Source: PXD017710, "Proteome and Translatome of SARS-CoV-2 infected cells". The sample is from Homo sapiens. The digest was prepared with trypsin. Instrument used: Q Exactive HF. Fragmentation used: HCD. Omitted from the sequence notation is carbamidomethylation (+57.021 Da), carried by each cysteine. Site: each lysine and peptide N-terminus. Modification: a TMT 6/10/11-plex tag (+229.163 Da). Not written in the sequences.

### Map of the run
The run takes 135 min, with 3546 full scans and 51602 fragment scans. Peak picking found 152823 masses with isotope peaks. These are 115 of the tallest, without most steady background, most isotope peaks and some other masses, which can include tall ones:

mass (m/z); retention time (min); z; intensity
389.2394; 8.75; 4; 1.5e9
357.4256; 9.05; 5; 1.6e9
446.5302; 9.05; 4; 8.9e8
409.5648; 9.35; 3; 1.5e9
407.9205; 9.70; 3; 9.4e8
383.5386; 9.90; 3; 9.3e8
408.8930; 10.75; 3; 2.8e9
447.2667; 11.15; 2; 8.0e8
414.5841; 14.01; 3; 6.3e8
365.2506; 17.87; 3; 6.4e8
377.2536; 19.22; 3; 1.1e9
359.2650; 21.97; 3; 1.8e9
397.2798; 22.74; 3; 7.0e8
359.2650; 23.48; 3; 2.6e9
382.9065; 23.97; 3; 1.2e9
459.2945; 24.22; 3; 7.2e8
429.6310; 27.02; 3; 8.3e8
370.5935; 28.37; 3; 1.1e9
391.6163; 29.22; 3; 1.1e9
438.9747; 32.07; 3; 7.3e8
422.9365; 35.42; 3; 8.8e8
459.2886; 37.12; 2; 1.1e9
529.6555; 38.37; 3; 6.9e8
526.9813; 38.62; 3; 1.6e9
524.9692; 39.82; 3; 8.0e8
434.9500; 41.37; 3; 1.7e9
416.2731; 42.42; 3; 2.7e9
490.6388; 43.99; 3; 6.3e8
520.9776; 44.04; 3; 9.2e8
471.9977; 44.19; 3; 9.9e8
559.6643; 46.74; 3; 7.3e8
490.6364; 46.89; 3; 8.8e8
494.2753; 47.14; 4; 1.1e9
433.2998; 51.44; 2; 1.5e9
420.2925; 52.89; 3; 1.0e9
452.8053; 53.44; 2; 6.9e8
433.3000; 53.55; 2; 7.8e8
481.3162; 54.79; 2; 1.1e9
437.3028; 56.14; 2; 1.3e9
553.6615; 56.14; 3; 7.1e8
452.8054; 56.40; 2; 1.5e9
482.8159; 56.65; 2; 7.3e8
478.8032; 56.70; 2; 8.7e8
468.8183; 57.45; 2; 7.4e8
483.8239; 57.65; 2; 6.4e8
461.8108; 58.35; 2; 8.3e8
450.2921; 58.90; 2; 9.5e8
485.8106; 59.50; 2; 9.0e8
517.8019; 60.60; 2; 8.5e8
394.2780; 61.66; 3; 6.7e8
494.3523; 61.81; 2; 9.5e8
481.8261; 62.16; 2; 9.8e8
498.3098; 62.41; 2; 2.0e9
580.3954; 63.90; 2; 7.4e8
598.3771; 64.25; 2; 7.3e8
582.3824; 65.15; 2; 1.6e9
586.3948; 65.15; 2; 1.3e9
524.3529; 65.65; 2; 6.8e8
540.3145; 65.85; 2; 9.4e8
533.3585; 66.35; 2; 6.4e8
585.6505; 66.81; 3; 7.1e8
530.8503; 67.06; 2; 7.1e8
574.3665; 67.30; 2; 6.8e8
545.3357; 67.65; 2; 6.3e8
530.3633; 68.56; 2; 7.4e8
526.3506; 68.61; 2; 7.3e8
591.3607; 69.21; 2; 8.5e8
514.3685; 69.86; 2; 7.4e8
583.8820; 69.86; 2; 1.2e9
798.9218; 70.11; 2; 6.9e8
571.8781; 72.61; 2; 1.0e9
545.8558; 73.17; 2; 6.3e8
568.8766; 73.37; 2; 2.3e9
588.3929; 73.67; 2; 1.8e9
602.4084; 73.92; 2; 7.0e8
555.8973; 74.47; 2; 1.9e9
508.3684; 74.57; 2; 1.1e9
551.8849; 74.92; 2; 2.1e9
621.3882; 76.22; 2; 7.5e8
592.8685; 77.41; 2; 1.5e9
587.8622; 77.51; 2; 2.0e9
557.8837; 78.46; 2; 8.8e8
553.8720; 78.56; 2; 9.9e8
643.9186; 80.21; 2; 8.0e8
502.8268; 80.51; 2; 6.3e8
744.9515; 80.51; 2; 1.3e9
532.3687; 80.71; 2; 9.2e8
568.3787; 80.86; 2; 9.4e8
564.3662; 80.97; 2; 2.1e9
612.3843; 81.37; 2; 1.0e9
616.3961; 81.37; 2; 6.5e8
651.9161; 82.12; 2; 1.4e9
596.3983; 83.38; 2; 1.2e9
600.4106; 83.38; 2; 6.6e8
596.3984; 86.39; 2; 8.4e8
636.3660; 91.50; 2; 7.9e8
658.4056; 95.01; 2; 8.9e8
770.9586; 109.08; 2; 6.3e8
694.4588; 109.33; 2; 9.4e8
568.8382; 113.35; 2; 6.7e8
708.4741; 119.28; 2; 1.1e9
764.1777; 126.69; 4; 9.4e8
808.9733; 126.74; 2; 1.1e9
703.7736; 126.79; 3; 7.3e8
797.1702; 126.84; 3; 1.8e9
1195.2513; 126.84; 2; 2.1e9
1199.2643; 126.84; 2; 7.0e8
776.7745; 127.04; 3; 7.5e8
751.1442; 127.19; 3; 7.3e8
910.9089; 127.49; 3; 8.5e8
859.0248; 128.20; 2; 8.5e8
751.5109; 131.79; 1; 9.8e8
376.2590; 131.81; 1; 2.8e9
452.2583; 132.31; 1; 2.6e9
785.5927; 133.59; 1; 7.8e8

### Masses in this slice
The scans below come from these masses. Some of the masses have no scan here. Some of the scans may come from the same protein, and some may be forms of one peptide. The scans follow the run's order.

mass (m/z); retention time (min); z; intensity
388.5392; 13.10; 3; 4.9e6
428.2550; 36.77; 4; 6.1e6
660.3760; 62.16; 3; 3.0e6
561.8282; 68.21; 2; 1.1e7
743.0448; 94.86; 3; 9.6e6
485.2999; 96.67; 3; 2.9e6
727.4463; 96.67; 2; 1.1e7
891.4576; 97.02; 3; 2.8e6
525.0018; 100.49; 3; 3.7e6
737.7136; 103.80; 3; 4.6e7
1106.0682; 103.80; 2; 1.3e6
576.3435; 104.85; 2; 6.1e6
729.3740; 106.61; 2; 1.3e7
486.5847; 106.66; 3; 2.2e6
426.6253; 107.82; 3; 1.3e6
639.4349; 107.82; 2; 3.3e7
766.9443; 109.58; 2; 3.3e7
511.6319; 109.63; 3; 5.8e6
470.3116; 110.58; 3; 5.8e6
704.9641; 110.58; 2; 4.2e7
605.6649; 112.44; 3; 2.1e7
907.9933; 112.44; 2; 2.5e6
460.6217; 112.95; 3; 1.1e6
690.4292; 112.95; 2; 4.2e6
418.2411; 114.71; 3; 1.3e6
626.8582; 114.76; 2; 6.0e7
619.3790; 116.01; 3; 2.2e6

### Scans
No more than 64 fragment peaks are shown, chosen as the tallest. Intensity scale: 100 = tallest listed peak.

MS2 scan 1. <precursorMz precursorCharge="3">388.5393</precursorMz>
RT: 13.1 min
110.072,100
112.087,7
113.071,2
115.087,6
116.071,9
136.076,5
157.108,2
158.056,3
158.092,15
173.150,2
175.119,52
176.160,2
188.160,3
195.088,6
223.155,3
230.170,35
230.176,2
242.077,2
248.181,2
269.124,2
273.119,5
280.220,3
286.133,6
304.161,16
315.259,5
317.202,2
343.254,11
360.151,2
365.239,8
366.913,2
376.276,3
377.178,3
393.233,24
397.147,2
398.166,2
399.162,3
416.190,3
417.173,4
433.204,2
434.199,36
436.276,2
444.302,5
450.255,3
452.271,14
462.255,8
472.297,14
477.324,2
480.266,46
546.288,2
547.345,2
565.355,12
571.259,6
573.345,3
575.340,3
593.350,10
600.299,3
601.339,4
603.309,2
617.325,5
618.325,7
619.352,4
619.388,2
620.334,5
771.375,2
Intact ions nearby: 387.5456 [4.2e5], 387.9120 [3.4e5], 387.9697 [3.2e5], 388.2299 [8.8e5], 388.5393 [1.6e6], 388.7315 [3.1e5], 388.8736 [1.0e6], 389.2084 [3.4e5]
Peak identities: y(1) (175.119); y(3) (377.178); y(4) (434.199); y(5) (571.259); y(5)(2+) (286.133); y(7) (771.375); b(1) (393.233); b(2) (480.266); b(3) (593.350); y(1)-H2O (157.108); y(1)-NH3 (158.092); y(2)-NH3 (273.119); y(3)-NH3 (360.151); y(4)-H2O (416.190); y(4)-NH3 (417.173); b(2)-H2O (462.255); b(3)-H2O (575.340); a(1) (365.239); a(2) (452.271); a(3) (565.355); HG internal (195.088); HGSD internal (397.147); immonium H (110.072); immonium R-NH3 (112.087); immonium Y (136.076); intact tag (230.170)
Proposed peptide: YSLHGSDR (99%)

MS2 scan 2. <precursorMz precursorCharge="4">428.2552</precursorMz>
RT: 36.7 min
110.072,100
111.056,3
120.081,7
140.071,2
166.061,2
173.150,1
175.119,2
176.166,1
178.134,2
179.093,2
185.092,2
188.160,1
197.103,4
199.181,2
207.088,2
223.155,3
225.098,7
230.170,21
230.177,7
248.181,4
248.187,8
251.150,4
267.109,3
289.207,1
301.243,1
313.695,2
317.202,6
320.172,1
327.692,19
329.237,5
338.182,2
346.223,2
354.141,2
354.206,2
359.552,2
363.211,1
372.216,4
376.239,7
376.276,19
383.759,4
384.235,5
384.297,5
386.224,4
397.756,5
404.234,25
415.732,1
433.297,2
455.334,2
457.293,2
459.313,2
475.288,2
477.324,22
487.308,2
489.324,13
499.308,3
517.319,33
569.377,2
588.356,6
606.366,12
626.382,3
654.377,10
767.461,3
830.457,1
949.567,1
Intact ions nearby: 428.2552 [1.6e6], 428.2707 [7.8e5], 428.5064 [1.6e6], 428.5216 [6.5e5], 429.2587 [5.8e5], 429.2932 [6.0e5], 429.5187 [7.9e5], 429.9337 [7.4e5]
Peak identities: y(1) (376.276); y(2) (477.324); y(3) (606.366); y(4)(2+) (372.216); y(5) (830.457); y(5)(2+) (415.732); b(1) (317.202); b(2) (404.234); b(3) (517.319); b(4) (654.377); b(4)(2+) (327.692); b(5) (767.461); b(5)(2+) (384.235); y(2)-H2O (459.313); y(3)-H2O (588.356); y(4)-H2O(2+) (363.211); b(2)-H2O (386.224); b(3)-H2O (499.308); b(7)-H2O (949.567); b(7)-H2O(2+) (475.288); a(1) (289.207); a(2) (376.239); a(3) (489.324); a(4) (626.382); SH-CO internal (197.103); SH-H2O internal (207.088); LH-CO internal (223.155); SH internal (225.098); LH internal (251.150); HE internal (267.109); SLH-H2O internal (320.172); SLH internal (338.182); SHE internal (354.141); immonium H (110.072); intact tag (230.170)
Proposed peptide: SSLHLLSHETK (99%)

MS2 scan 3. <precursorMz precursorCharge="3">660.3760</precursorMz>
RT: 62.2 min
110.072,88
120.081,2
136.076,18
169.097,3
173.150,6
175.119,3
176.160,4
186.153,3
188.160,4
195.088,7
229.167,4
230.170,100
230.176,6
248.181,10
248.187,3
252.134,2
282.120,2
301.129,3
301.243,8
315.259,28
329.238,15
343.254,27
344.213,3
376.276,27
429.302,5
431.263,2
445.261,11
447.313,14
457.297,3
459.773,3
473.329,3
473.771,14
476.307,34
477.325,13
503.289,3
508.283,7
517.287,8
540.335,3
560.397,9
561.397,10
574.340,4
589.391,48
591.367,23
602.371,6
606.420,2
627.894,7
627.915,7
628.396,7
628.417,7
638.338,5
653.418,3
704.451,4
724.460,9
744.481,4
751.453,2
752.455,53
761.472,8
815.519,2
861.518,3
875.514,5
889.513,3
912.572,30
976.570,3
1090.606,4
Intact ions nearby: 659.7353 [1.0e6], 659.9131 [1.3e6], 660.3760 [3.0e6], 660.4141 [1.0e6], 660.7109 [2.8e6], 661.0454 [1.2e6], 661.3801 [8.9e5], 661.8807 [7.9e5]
Peak identities: y(1) (376.276); y(2) (477.325); y(3) (591.367); y(4) (704.451); y(5) (761.472); y(6) (875.514); y(9) (1090.606); b(1) (329.238); b(2) (476.307); b(3) (589.391); b(4) (752.455); b(5) (889.513); b(5)(2+) (445.261); b(6)(2+) (473.771); b(7)(2+) (517.287); b(10)(2+) (638.338); y(3)-NH3 (574.340); y(4)-NH3(2+) (344.213); b(7)-H2O(2+) (508.283); a(1) (301.243); a(3) (561.397); a(4) (724.460); a(5) (861.518); HG internal (195.088); HGS internal (282.120); YH internal (301.129); immonium H (110.072); immonium F (120.081); immonium Y (136.076); intact tag (230.170)
Proposed peptide: VFIYHGSANGINTK (99%)

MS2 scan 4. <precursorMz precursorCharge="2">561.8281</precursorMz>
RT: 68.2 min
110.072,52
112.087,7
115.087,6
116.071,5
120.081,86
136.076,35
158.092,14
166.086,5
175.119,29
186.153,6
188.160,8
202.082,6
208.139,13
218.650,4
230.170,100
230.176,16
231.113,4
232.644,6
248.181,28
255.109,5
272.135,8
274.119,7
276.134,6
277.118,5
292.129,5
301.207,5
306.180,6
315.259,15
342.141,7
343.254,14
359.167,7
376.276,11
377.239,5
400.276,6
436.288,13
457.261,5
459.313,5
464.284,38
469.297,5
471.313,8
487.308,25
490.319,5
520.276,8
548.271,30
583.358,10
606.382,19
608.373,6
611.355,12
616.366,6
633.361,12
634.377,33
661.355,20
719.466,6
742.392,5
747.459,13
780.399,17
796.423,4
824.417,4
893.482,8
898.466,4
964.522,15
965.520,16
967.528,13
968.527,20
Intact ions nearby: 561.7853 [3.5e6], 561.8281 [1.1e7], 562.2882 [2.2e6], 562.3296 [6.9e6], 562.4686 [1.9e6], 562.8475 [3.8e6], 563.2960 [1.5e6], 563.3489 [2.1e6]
Peak identities: y(1) (175.119); y(7) (780.399); b(1) (343.254); b(2) (400.276); b(3) (487.308); b(4) (634.377); b(5) (747.459); y(1)-NH3 (158.092); y(2)-NH3 (272.135); y(3)-NH3 (359.167); b(3)-H2O (469.297); b(4)-H2O (616.366); a(1) (315.259); a(3) (459.313); a(4) (606.382); a(5) (719.466); GSF-H2O internal (274.119); GSF internal (292.129); immonium R-NH3 (112.087); immonium F (120.081); intact tag (230.170)
Proposed peptide: IGSFLSNR (99%)

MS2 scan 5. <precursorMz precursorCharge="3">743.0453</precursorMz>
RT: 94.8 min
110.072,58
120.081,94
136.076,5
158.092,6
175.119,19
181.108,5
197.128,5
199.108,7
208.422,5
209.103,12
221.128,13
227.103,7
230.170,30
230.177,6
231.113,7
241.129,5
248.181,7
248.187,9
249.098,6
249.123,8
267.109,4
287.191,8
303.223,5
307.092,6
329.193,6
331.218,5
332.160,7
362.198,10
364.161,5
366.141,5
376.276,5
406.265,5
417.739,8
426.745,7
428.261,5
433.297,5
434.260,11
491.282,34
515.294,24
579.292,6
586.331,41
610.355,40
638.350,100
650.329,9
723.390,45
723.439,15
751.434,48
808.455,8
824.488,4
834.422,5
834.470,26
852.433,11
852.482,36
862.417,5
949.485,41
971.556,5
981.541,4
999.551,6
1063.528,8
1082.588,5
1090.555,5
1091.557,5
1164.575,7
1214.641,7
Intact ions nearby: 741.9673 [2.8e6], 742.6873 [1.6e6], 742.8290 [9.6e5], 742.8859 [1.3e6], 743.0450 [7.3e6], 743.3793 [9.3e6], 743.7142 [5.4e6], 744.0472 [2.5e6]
Peak identities: y(1) (175.119); y(5) (579.292); y(6) (650.329); b(1) (287.191); b(2) (434.260); b(3) (491.282); b(4) (638.350); b(5) (751.434); b(6) (852.482); b(7) (999.551); b(9) (1214.641); y(1)-NH3 (158.092); y(3)-CH4SO (329.193); y(4)-CH4SO (428.261); y(5)-CH4SO (515.294); y(6)-CH4SO (586.331); y(7)-CH4SO (723.390); y(8)-CH4SO (852.433); y(9)-CH4SO (949.485); y(10)-CH4SO (1063.528); y(11)-CH4SO (1164.575); b(6)-H2O (834.470); b(7)-H2O (981.541); b(8)-H2O (1082.588); a(2) (406.265); a(4) (610.355); a(5) (723.439); a(6) (824.488); a(7) (971.556); HA-CO internal (181.108); PE-CO internal (199.108); HA internal (209.103); TF-CO internal (221.128); PE internal (227.103); TF-H2O internal (231.113); EH-H2O internal (249.098); TF internal (249.123); EH internal (267.109); PEH internal (364.161); immonium H (110.072); immonium F (120.081); intact tag (230.170)
Proposed peptide: GFGFITFTNPEHASVAM(ox)R (99%)

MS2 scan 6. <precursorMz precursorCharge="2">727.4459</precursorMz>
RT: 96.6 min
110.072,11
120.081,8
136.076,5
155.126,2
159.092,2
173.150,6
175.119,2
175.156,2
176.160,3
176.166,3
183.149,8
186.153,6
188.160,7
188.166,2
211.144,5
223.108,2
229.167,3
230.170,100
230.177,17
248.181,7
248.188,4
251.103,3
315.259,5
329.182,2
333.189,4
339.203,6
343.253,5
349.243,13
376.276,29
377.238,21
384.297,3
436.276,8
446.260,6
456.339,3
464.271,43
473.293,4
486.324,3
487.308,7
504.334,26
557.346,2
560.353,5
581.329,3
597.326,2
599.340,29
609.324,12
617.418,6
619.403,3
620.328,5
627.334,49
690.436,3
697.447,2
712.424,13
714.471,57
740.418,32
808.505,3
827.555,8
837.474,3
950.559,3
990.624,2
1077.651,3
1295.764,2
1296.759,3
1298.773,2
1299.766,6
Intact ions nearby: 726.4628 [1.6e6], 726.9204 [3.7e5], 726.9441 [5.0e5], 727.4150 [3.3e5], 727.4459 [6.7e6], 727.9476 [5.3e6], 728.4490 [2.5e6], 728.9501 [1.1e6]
Peak identities: y(1) (376.276); y(2) (504.334); y(3) (617.418); y(4) (714.471); y(5) (827.555); y(6) (990.624); y(7) (1077.651); b(1) (377.238); b(2) (464.271); b(3) (627.334); b(4) (740.418); b(5) (837.474); b(6) (950.559); y(2)-H2O (486.324); y(2)-NH3 (487.308); y(4)-NH3 (697.447); b(2)-H2O (446.260); b(3)-H2O (609.324); a(1) (349.243); a(2) (436.276); a(3) (599.340); a(4) (712.424); LP-CO internal (183.149); LP internal (211.144); SY-CO internal (223.108); SY internal (251.103); PIQ internal (339.203); immonium F (120.081); immonium Y (136.076); intact tag (230.170)
Proposed peptide: FSYLPIQK (99%)

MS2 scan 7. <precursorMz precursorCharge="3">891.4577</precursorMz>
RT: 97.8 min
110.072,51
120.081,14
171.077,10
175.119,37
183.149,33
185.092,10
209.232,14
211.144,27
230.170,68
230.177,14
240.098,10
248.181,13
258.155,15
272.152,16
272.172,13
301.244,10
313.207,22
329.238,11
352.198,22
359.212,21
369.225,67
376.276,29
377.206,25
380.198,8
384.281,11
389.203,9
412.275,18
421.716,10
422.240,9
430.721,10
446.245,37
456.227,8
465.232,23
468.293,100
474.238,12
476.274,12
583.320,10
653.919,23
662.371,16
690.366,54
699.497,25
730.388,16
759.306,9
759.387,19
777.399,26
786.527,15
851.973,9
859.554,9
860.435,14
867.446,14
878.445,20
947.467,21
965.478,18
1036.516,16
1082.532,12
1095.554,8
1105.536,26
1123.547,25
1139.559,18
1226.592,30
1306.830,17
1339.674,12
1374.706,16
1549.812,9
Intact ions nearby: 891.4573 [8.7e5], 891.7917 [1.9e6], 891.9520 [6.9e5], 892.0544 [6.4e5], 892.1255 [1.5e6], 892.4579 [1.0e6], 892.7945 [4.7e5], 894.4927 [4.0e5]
Peak identities: y(1) (175.119); y(2) (272.172); y(3) (369.225); y(4) (468.293); y(5) (583.320); y(6) (730.388); y(7) (867.446); y(9) (1082.532); y(10) (1139.559); y(11) (1226.592); y(12) (1339.674); y(14) (1549.812); b(1) (359.212); b(2) (446.245); b(4) (690.366); b(5) (777.399); b(6) (878.445); b(7) (965.478); b(8) (1036.516); b(9) (1123.547); y(3)-NH3 (352.198); b(5)-H2O (759.387); b(6)-H2O (860.435); b(7)-H2O (947.467); b(9)-H2O (1105.536); a(4) (662.371); a(9) (1095.554); PL-CO internal (183.149); SP internal (185.092); PL internal (211.144); immonium H (110.072); immonium F (120.081); intact tag (230.170)
Proposed peptide: ESPFSTSASPLLSGSQHFDVPPR (99%)

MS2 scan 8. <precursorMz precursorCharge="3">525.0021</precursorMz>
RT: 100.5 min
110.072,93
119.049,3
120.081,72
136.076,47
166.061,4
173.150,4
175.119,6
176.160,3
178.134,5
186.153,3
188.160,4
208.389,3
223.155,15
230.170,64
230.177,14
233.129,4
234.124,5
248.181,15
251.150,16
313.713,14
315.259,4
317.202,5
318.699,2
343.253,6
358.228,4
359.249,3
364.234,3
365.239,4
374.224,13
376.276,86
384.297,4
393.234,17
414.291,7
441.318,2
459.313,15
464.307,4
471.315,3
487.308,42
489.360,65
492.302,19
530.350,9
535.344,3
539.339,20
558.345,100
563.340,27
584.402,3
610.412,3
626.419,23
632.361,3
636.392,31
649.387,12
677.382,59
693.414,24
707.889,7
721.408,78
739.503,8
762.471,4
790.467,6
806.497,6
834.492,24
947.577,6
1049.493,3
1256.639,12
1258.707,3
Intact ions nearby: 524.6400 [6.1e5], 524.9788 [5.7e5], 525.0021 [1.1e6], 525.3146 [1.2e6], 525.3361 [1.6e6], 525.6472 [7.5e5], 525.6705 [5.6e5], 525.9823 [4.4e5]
Peak identities: y(1) (376.276); y(2) (489.360); y(3) (626.419); y(3)(2+) (313.713); y(4) (739.503); b(1) (317.202); b(2) (374.224); b(3) (487.308); b(4) (558.345); b(5) (721.408); b(6) (834.492); b(7) (947.577); y(1)-NH3 (359.249); a(3) (459.313); a(4) (530.350); a(5) (693.414); a(6) (806.497); LH-CO internal (223.155); LH internal (251.150); ILH internal (364.234); immonium H (110.072); immonium Y (136.076); intact tag (230.170)
Proposed peptide: SGIAYILHLK (99%)

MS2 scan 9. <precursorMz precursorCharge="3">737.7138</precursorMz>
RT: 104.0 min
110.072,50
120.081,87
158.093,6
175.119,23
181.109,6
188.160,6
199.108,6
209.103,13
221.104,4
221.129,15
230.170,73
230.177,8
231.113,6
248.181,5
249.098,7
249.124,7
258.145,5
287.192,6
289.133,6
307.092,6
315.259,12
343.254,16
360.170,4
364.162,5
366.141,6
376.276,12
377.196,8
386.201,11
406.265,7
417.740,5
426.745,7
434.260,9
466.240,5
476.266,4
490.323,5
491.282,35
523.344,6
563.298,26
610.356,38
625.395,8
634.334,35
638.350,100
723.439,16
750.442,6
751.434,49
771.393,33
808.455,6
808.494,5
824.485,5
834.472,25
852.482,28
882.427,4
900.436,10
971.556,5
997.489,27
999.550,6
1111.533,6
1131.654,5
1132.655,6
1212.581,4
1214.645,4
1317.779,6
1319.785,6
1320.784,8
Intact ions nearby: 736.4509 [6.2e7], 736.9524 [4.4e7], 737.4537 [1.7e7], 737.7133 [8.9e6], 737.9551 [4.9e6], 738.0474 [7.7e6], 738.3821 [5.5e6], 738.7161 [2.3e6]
Relative to scan 5, the neutral mass is about 15.99 Da lighter. The peaks in common include scan 5's b(2), b(3), b(4), b(5), b(6), b(7), b(9) and y(1). Shifted by that mass: that scan's y(5) to 563.298, y(6) to 634.334.
Peak identities: y(1) (175.119); y(3) (377.196); y(4) (476.266); y(5) (563.298); y(6) (634.334); y(7) (771.393); y(7)(2+) (386.201); y(8) (900.436); y(9) (997.489); y(10) (1111.533); y(11) (1212.581); b(1) (287.192); b(2) (434.260); b(3) (491.282); b(4) (638.350); b(5) (751.434); b(6) (852.482); b(7) (999.550); b(9) (1214.645); y(1)-NH3 (158.093); y(2)-NH3 (289.133); y(3)-NH3 (360.170); y(8)-H2O (882.427); b(6)-H2O (834.472); a(2) (406.265); a(4) (610.356); a(5) (723.439); a(6) (824.485); a(7) (971.556); HA-CO internal (181.109); HA internal (209.103); TF-CO internal (221.129); TF-H2O internal (231.113); TF internal (249.124); ASV internal (258.145); PEH internal (364.162); immonium H (110.072); immonium F (120.081); intact tag (230.170)
Proposed peptide: GFGFITFTNPEHASVAMR (99%)

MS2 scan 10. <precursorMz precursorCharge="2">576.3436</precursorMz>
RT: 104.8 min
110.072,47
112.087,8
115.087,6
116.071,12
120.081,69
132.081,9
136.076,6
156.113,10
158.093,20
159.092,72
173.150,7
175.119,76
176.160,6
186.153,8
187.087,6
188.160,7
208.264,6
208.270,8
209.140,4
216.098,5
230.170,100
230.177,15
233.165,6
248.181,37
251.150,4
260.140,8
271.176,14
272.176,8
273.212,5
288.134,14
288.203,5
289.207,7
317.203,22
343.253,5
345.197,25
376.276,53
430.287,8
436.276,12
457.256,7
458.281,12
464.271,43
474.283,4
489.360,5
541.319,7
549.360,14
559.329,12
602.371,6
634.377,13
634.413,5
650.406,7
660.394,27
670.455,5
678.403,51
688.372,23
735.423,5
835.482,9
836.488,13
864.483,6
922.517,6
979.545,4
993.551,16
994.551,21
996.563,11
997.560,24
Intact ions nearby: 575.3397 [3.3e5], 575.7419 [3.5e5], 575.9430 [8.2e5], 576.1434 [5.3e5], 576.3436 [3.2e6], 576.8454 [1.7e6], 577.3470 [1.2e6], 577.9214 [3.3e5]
Peak identities: y(1) (175.119); y(2) (288.203); y(3) (474.283); y(6) (835.482); b(1) (317.203); b(2) (464.271); b(4) (678.403); b(5) (864.483); y(1)-NH3 (158.093); y(2)-NH3 (271.176); y(3)-NH3 (457.256); b(4)-H2O (660.394); a(1) (289.207); a(2) (436.276); a(3) (549.360); a(4) (650.406); a(5) (836.488); TW-CO internal (260.140); TW internal (288.134); immonium R-NH3 (112.087); immonium F (120.081); immonium W (159.092); intact tag (230.170)
Proposed peptide: SFITWLR (95%)

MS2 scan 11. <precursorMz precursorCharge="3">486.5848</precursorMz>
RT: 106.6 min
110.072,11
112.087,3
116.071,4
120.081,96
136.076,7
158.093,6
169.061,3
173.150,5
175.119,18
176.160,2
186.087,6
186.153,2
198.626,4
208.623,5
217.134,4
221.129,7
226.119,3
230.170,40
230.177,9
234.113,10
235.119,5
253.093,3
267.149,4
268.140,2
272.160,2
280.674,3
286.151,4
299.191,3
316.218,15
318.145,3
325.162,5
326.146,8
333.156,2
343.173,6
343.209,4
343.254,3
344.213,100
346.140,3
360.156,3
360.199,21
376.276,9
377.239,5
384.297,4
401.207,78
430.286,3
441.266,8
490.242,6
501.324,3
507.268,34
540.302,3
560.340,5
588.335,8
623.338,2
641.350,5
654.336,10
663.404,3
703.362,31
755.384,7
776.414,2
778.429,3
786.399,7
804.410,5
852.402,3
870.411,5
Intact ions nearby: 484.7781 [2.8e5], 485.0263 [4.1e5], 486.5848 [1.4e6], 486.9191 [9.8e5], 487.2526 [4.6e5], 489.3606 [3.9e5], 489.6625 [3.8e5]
Peak identities: y(1) (175.119); y(3) (360.199); y(4) (507.268); y(5) (654.336); y(6) (755.384); y(7) (870.411); b(1) (344.213); b(2) (441.266); b(3) (588.335); b(4) (703.362); b(5) (804.410); y(1)-NH3 (158.093); y(2)-NH3 (286.151); y(3)-NH3 (343.173); y(4)-NH3 (490.242); y(7)-H2O (852.402); b(5)-H2O (786.399); a(1) (316.218); a(3) (560.340); a(5) (776.414); GQ internal (186.087); FGQ internal (333.156); PFD internal (360.156); immonium R-NH3 (112.087); immonium F (120.081); intact tag (230.170)
Proposed peptide: NPFDTFFGQR (99%)

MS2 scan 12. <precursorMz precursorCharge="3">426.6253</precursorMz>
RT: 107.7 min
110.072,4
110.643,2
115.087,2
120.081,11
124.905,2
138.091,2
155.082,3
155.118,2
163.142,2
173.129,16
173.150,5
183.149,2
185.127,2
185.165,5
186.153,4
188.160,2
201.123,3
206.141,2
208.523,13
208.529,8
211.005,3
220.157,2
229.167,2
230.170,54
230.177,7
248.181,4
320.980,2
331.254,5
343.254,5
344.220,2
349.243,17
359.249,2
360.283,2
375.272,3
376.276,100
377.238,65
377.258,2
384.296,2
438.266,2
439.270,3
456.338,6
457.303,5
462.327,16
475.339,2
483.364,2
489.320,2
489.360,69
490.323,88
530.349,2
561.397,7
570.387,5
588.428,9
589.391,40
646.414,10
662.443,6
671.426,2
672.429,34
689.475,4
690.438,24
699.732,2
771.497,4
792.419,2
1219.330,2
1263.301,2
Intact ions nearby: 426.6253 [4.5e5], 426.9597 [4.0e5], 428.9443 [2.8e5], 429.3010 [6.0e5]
Peak identities: y(1) (376.276); y(2) (489.360); y(3) (588.428); y(4) (689.475); b(1) (377.238); b(2) (490.323); b(3) (589.391); b(4) (690.438); y(1)-NH3 (359.249); b(4)-H2O (672.429); b(5)-H2O (771.497); a(1) (349.243); a(2) (462.327); a(3) (561.397); a(4) (662.443); VT-CO internal (173.129); VT internal (201.123); immonium F (120.081); intact tag (230.170)
Proposed peptide: FLVTVIK (99%)

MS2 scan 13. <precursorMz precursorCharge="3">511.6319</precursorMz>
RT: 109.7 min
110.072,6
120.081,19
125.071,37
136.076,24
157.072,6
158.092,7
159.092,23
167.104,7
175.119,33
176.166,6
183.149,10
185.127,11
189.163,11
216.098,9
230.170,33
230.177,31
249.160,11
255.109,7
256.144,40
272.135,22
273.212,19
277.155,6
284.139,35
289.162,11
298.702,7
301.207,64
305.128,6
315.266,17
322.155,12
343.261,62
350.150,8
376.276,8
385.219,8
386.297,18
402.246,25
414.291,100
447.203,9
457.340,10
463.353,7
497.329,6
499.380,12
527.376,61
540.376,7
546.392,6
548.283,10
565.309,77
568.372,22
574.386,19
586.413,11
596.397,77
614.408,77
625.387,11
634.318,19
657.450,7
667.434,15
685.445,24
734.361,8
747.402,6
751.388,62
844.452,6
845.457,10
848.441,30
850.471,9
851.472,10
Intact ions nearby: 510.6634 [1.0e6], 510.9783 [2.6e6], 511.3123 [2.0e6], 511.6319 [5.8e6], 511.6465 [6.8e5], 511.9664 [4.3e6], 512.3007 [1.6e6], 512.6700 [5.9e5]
Peak identities: y(1) (175.119); y(2) (289.162); y(3) (402.246); y(4) (565.309); y(5) (751.388); y(6) (848.441); b(1) (301.207); b(2) (414.291); b(3) (527.376); b(4) (614.408); b(5) (685.445); y(1)-NH3 (158.092); y(2)-NH3 (272.135); y(3)-NH3 (385.219); y(4)-NH3 (548.283); y(5)-NH3 (734.361); b(4)-H2O (596.397); b(5)-H2O (667.434); a(1) (273.212); a(2) (386.297); a(3) (499.380); a(4) (586.413); a(5) (657.450); YL-CO internal (249.160); PW-CO internal (256.144); YL internal (277.155); PW internal (284.139); WY-CO internal (322.155); WY internal (350.150); PWY internal (447.203); immonium Y (136.076); immonium W (159.092); intact tag (230.170)
Proposed peptide: ALLSAPWYLNR (99%)

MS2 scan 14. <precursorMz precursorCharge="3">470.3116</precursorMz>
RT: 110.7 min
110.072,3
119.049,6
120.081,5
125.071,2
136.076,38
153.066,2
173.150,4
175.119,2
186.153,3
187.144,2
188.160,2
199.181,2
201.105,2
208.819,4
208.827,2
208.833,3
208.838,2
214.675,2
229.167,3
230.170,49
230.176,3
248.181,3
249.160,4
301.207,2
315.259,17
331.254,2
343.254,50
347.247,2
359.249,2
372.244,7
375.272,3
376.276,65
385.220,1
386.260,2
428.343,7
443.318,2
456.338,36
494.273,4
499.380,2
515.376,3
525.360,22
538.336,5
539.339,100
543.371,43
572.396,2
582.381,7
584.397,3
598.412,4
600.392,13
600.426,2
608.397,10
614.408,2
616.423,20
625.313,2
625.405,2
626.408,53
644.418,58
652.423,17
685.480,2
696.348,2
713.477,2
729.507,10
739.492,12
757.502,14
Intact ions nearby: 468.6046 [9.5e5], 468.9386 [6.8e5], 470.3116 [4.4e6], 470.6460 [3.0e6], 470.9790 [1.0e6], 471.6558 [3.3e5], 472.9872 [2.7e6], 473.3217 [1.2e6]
Peak identities: y(1) (376.276); y(2) (539.339); y(3) (652.423); b(1) (343.254); b(2) (456.338); b(3) (543.371); b(4) (644.418); b(5) (757.502); y(1)-NH3 (359.249); b(3)-H2O (525.360); b(4)-H2O (626.408); b(5)-H2O (739.492); a(1) (315.259); a(2) (428.343); a(3) (515.376); a(4) (616.423); a(5) (729.507); immonium Y (136.076); intact tag (230.170)
Proposed peptide: LISTLIYK (99%)

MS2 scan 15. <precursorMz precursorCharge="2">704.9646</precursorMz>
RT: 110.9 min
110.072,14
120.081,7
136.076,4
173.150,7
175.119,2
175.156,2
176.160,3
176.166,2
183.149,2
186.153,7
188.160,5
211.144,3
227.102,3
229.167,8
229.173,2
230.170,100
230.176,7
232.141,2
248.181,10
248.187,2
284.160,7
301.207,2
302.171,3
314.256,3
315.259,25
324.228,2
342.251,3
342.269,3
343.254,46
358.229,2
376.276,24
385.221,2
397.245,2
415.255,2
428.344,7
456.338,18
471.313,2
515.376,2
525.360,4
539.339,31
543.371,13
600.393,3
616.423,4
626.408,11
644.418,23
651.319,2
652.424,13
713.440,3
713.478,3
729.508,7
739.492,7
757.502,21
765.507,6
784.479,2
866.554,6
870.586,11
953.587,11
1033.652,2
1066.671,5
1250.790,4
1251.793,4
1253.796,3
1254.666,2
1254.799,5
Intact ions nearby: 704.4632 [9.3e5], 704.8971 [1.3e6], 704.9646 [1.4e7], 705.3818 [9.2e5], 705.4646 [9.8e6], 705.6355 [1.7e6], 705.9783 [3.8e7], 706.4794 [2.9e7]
Same neutral mass as scan 14, at another charge and at about the same time. The peaks in common include that scan's b(1), b(2), b(3), b(4), b(5), y(1), y(2) and y(3).
Peak identities: y(1) (376.276); y(2) (539.339); y(3) (652.424); y(4) (765.507); y(5) (866.554); y(6) (953.587); y(7) (1066.671); b(1) (343.254); b(2) (456.338); b(3) (543.371); b(4) (644.418); b(5) (757.502); b(6) (870.586); b(7) (1033.652); b(3)-H2O (525.360); b(4)-H2O (626.408); b(5)-H2O (739.492); a(1) (315.259); a(2) (428.344); a(3) (515.376); a(4) (616.423); a(5) (729.508); IST-H2O internal (284.160); IST internal (302.171); ISTL internal (415.255); immonium Y (136.076); intact tag (230.170)
Proposed peptide: LISTLIYK (99%)

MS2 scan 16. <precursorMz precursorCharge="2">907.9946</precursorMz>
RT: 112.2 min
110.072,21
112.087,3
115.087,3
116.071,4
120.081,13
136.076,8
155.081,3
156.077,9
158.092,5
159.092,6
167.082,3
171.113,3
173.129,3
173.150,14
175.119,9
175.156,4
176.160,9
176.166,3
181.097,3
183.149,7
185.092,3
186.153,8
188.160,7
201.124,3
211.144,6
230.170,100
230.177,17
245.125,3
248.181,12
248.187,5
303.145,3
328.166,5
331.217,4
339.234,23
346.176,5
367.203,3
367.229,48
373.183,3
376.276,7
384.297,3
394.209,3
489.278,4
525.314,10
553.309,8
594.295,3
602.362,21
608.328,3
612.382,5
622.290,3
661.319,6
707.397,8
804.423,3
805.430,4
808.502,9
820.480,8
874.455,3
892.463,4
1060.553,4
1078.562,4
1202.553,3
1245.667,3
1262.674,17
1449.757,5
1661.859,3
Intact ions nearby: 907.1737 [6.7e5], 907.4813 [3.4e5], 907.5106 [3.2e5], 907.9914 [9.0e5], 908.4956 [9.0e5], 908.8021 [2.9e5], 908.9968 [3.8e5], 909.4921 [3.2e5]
Peak identities: y(1) (175.119); y(5) (489.278); y(6) (602.362); y(8) (804.423); y(12) (1262.674); b(1) (367.229); b(2) (553.309); y(1)-NH3 (158.092); y(2)-NH3 (245.125); y(4)-NH3 (373.183); a(1) (339.234); a(2) (525.314); PTF-H2O internal (328.166); PTF internal (346.176); PTFISD internal (661.319); immonium H (110.072); immonium R-NH3 (112.087); immonium F (120.081); immonium W (159.092); intact tag (230.170)
Proposed peptide: HWPTFISDIVGASR (90%)

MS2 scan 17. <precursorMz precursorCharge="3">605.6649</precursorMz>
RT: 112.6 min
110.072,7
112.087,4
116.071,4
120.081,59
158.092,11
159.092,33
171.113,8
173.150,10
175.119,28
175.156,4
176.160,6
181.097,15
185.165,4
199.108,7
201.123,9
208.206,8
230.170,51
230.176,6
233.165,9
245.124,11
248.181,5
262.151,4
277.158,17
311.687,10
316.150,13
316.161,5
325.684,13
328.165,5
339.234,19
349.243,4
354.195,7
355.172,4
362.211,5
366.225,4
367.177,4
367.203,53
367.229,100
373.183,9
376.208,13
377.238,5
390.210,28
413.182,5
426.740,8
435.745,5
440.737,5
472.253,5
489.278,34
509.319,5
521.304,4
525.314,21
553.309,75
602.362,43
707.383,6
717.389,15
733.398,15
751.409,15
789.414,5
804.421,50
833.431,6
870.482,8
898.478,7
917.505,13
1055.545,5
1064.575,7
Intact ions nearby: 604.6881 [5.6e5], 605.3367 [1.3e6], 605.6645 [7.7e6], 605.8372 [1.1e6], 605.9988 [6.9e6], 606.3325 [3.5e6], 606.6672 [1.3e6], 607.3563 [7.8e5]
The same neutral mass as scan 16, at another charge and at about the same time. Recurring here: that scan's b(1), b(2), y(1), y(5), y(6) and y(8).
Peak identities: y(1) (175.119); y(2) (262.151); y(4) (390.210); y(5) (489.278); y(6) (602.362); y(7) (717.389); y(8) (804.421); y(9) (917.505); y(10) (1064.575); b(1) (367.229); b(2) (553.309); b(2)(2+) (277.158); b(3)(2+) (325.684); b(4) (751.409); b(4)(2+) (376.208); b(5) (898.478); y(1)-NH3 (158.092); y(2)-NH3 (245.124); y(3)-NH3 (316.161); y(4)-NH3 (373.183); y(5)-NH3 (472.253); b(4)-H2O (733.398); b(4)-H2O(2+) (367.203); b(5)-H2O(2+) (440.737); a(1) (339.234); a(2) (525.314); a(5) (870.482); PT-CO internal (171.113); PT-H2O internal (181.097); PT internal (199.108); IS internal (201.123); ISD internal (316.150); TFI internal (362.211); immonium H (110.072); immonium R-NH3 (112.087); immonium F (120.081); immonium W (159.092); intact tag (230.170)
Proposed peptide: HWPTFISDIVGASR (99%)

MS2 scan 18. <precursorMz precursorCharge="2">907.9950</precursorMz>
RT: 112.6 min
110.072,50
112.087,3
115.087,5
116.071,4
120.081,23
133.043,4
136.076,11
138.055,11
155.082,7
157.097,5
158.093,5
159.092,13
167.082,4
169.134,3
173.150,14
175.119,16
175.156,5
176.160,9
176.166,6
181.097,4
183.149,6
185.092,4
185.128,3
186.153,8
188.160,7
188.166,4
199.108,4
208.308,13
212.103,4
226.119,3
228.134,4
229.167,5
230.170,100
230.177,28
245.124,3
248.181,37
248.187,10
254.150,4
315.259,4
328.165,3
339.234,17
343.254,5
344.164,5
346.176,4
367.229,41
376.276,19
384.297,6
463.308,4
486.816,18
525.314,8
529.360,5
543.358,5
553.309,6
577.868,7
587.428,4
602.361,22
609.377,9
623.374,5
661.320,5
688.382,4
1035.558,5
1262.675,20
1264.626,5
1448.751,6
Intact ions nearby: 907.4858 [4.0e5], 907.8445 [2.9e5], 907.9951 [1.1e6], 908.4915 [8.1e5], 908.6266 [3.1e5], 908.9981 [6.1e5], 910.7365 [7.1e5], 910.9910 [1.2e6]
Same precursor as scan 16 and at about the same time. Shared peaks include scan 16's b(1), b(2), y(1), y(6) and y(12).
Peak identities: y(1) (175.119); y(6) (602.361); y(12) (1262.675); y(13) (1448.751); b(1) (367.229); b(2) (553.309); y(1)-NH3 (158.093); y(2)-NH3 (245.124); a(1) (339.234); a(2) (525.314); VGA internal (228.134); PTF-H2O internal (328.165); PTF internal (346.176); PTFISD internal (661.320); immonium H (110.072); immonium R-NH3 (112.087); immonium F (120.081); immonium W (159.092); intact tag (230.170)
Proposed peptide: HWPTFISDIVGASR (90%)

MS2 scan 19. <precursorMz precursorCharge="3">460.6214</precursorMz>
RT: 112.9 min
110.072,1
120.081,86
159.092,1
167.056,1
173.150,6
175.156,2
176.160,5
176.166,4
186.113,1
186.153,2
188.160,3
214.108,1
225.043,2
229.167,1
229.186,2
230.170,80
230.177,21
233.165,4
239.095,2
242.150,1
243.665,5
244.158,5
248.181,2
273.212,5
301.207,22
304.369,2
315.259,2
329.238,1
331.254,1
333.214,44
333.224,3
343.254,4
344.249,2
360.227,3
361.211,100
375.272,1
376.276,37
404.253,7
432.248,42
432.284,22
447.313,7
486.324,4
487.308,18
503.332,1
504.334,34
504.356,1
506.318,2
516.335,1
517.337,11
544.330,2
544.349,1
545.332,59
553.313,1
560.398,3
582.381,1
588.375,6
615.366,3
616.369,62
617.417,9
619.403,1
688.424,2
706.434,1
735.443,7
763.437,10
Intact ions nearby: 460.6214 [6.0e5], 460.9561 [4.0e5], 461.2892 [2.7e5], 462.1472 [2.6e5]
Peak identities: y(1) (376.276); y(2) (504.334); y(3) (617.417); b(1) (301.207); b(2) (432.248); b(3) (545.332); b(4) (616.369); b(5) (763.437); y(2)-H2O (486.324); y(2)-NH3 (487.308); y(2)-NH3(2+) (244.158); a(1) (273.212); a(2) (404.253); a(3) (517.337); a(4) (588.375); a(5) (735.443); LQ internal (242.150); immonium F (120.081); intact tag (230.170)
Proposed peptide: AMLAFLQK (99%)

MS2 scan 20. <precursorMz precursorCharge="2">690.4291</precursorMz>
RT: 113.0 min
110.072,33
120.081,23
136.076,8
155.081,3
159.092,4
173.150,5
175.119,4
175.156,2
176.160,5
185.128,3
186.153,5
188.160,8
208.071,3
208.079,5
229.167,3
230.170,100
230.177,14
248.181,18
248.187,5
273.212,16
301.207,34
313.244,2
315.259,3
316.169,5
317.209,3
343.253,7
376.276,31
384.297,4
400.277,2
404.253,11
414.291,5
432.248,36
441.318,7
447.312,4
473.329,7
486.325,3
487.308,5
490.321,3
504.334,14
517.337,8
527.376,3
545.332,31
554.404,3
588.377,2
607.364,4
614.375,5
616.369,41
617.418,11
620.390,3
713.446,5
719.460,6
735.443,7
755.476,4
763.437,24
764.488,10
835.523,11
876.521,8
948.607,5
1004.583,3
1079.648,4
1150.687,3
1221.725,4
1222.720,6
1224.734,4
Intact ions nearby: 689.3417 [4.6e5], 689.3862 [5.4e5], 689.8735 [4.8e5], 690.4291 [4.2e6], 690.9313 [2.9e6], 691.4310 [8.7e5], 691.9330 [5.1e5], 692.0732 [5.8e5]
The same neutral mass as scan 19, in a different charge state and at about the same time. Shared peaks include that scan's b(1), b(2), b(3), b(4), b(5), y(1), y(2) and y(3).
Peak identities: y(1) (376.276); y(2) (504.334); y(3) (617.418); y(4) (764.488); y(5) (835.523); y(6) (948.607); y(7) (1079.648); b(1) (301.207); b(2) (432.248); b(3) (545.332); b(4) (616.369); b(5) (763.437); b(6) (876.521); b(7) (1004.583); y(2)-H2O (486.325); y(2)-NH3 (487.308); a(1) (273.212); a(2) (404.253); a(3) (517.337); a(4) (588.377); a(5) (735.443); LA internal (185.128); MLA internal (316.169); immonium F (120.081); intact tag (230.170)
Proposed peptide: AMLAFLQK (99%)

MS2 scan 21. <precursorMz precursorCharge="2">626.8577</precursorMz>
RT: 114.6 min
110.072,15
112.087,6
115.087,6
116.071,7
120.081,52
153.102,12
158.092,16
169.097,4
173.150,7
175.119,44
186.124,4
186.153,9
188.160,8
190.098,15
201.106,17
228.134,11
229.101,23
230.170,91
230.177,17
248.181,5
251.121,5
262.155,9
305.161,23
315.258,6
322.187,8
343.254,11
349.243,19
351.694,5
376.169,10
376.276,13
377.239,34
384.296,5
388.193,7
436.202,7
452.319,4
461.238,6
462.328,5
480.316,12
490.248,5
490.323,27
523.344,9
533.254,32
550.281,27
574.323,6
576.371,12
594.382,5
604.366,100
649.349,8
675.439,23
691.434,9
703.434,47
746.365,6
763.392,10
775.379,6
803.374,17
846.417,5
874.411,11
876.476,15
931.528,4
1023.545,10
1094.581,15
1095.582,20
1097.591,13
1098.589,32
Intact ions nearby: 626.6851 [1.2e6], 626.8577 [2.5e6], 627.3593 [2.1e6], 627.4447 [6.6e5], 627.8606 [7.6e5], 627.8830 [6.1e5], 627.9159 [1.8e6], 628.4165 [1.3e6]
Peak identities: y(1) (175.119); y(2) (322.187); y(4) (550.281); y(5) (649.349); y(6) (763.392); y(7) (876.476); b(1) (377.239); b(2) (490.323); b(3) (604.366); b(4) (703.434); b(6) (931.528); y(1)-NH3 (158.092); y(2)-NH3 (305.161); y(3)-NH3 (436.202); y(4)-NH3 (533.254); y(6)-NH3 (746.365); a(1) (349.243); a(2) (462.328); a(3) (576.371); a(4) (675.439); PM-CO internal (201.106); LN internal (228.134); PM internal (229.101); PMF internal (376.169); immonium R-NH3 (112.087); immonium F (120.081); intact tag (230.170)
Proposed peptide: FLNVPMFR (99%)

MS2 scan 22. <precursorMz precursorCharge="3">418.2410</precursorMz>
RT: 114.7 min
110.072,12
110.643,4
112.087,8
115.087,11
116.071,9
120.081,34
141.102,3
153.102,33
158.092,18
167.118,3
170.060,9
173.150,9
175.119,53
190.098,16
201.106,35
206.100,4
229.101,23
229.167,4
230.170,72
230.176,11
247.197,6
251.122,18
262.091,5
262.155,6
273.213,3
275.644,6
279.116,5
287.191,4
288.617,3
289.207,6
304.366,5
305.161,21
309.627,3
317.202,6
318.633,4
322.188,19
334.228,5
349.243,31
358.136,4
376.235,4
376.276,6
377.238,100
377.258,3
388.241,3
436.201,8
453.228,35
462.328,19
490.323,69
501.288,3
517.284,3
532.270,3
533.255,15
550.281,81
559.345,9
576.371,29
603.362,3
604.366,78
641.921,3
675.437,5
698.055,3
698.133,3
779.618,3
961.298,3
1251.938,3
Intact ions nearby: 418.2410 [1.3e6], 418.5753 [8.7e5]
Same neutral mass as scan 21, in a different charge state and at about the same time. The peaks in common include scan 21's b(1), b(2), b(3), y(1), y(2) and y(4).
Peak identities: y(1) (175.119); y(2) (322.188); y(3) (453.228); y(4) (550.281); y(4)(2+) (275.644); b(1) (377.238); b(2) (490.323); b(3) (604.366); y(1)-NH3 (158.092); y(2)-NH3 (305.161); y(3)-NH3 (436.201); y(4)-H2O (532.270); y(4)-NH3 (533.255); a(1) (349.243); a(2) (462.328); a(3) (576.371); PM-CO internal (201.106); PM internal (229.101); MF-CO internal (251.122); MF internal (279.116); immonium R-NH3 (112.087); immonium F (120.081); intact tag (230.170)
Proposed peptide: FLNVPMFR (99%)

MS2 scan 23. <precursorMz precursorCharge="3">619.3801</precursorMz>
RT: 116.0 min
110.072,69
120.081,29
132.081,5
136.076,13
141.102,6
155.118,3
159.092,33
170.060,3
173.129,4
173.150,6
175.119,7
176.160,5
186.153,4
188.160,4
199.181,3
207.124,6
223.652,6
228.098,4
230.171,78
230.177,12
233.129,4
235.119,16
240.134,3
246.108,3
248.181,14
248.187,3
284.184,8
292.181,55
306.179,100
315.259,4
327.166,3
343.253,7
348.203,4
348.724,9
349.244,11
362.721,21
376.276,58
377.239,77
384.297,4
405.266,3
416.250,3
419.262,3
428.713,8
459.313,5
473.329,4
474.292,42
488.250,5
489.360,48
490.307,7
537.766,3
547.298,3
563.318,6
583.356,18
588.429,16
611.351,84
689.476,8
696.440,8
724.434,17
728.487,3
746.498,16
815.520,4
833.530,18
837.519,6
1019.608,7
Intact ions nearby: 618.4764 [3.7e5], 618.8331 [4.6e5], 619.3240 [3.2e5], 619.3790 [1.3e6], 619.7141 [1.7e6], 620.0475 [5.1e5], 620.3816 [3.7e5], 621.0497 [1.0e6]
Peak identities: y(1) (376.276); y(2) (489.360); y(3) (588.429); y(4) (689.476); y(5) (746.498); y(6) (833.530); y(7) (1019.608); b(1) (377.239); b(2) (474.292); b(3) (611.351); b(3)(2+) (306.179); b(4) (724.434); b(4)(2+) (362.721); b(5) (837.519); b(5)(2+) (419.262); y(5)-H2O (728.487); y(6)-H2O (815.520); a(1) (349.244); a(3) (583.356); a(4) (696.440); PH-CO internal (207.124); SGT-H2O internal (228.098); PH internal (235.119); SGT internal (246.108); PHL internal (348.203); immonium H (110.072); immonium F (120.081); immonium W (159.092); intact tag (230.171)
Proposed peptide: FPHLLWSGTVLK (99%)

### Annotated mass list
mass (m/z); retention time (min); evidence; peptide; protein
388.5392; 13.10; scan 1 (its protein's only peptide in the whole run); YSLHGSDR; JAK1 (rests on one peptide)
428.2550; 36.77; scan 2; SSLHLLSHETK; CEP43
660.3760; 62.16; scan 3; VFIYHGSANGINTK; ITGA6
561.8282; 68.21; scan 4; IGSFLSNR; CEP43
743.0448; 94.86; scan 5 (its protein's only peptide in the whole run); GFGFITFTNPEHASVAM(ox)R; RBM3 (rests on one peptide)
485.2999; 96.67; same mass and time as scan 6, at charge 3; FSYLPIQK; ITGA6
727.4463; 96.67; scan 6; FSYLPIQK; ITGA6
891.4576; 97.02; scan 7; ESPFSTSASPLLSGSQHFDVPPR; XPO1
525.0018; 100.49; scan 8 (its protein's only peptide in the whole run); SGIAYILHLK; LRP2 (rests on one peptide)
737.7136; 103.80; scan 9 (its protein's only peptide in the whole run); GFGFITFTNPEHASVAMR; RBM3 (rests on one peptide)
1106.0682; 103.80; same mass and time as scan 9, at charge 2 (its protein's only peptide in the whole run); GFGFITFTNPEHASVAMR; RBM3 (rests on one peptide)
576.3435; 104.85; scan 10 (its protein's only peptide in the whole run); SFITWLR; SEC24B (rests on one peptide)
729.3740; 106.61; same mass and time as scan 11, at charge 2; NPFDTFFGQR; DNAJB1
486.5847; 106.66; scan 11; NPFDTFFGQR; DNAJB1
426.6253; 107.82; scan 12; FLVTVIK; XPO1
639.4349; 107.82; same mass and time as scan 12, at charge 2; FLVTVIK; XPO1
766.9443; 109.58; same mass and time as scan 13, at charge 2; ALLSAPWYLNR; HEXA
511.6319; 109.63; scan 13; ALLSAPWYLNR; HEXA
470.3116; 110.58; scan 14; LISTLIYK; XPO1
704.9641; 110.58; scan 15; LISTLIYK; XPO1
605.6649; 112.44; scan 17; HWPTFISDIVGASR; XPO1
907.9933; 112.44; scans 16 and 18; HWPTFISDIVGASR; XPO1
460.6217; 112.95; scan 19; AMLAFLQK; PAFAH2
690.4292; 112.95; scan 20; AMLAFLQK; PAFAH2
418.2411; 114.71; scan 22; FLNVPMFR; XPO1
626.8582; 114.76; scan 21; FLNVPMFR; XPO1
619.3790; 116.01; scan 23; FPHLLWSGTVLK; PI4KA

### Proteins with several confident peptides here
- Scans 2 and 4: 2 peptides of Centrosomal protein 43 (CEP43, O95684). These scans cover residues 215-233 of its 399 residues.
- Scans 3 and 6: 2 peptides of Integrin alpha-6 (ITGA6, P23229). These scans cover residues 446-459 and 691-698 of its 1130 residues.
- Scans 7, 12, 14, 15, 16, 17, 18, 21 and 22: 5 peptides of Exportin-1 (XPO1, O14980). These scans cover residues 145-158, 246-261, 383-405 and 516-522 of its 1071 residues.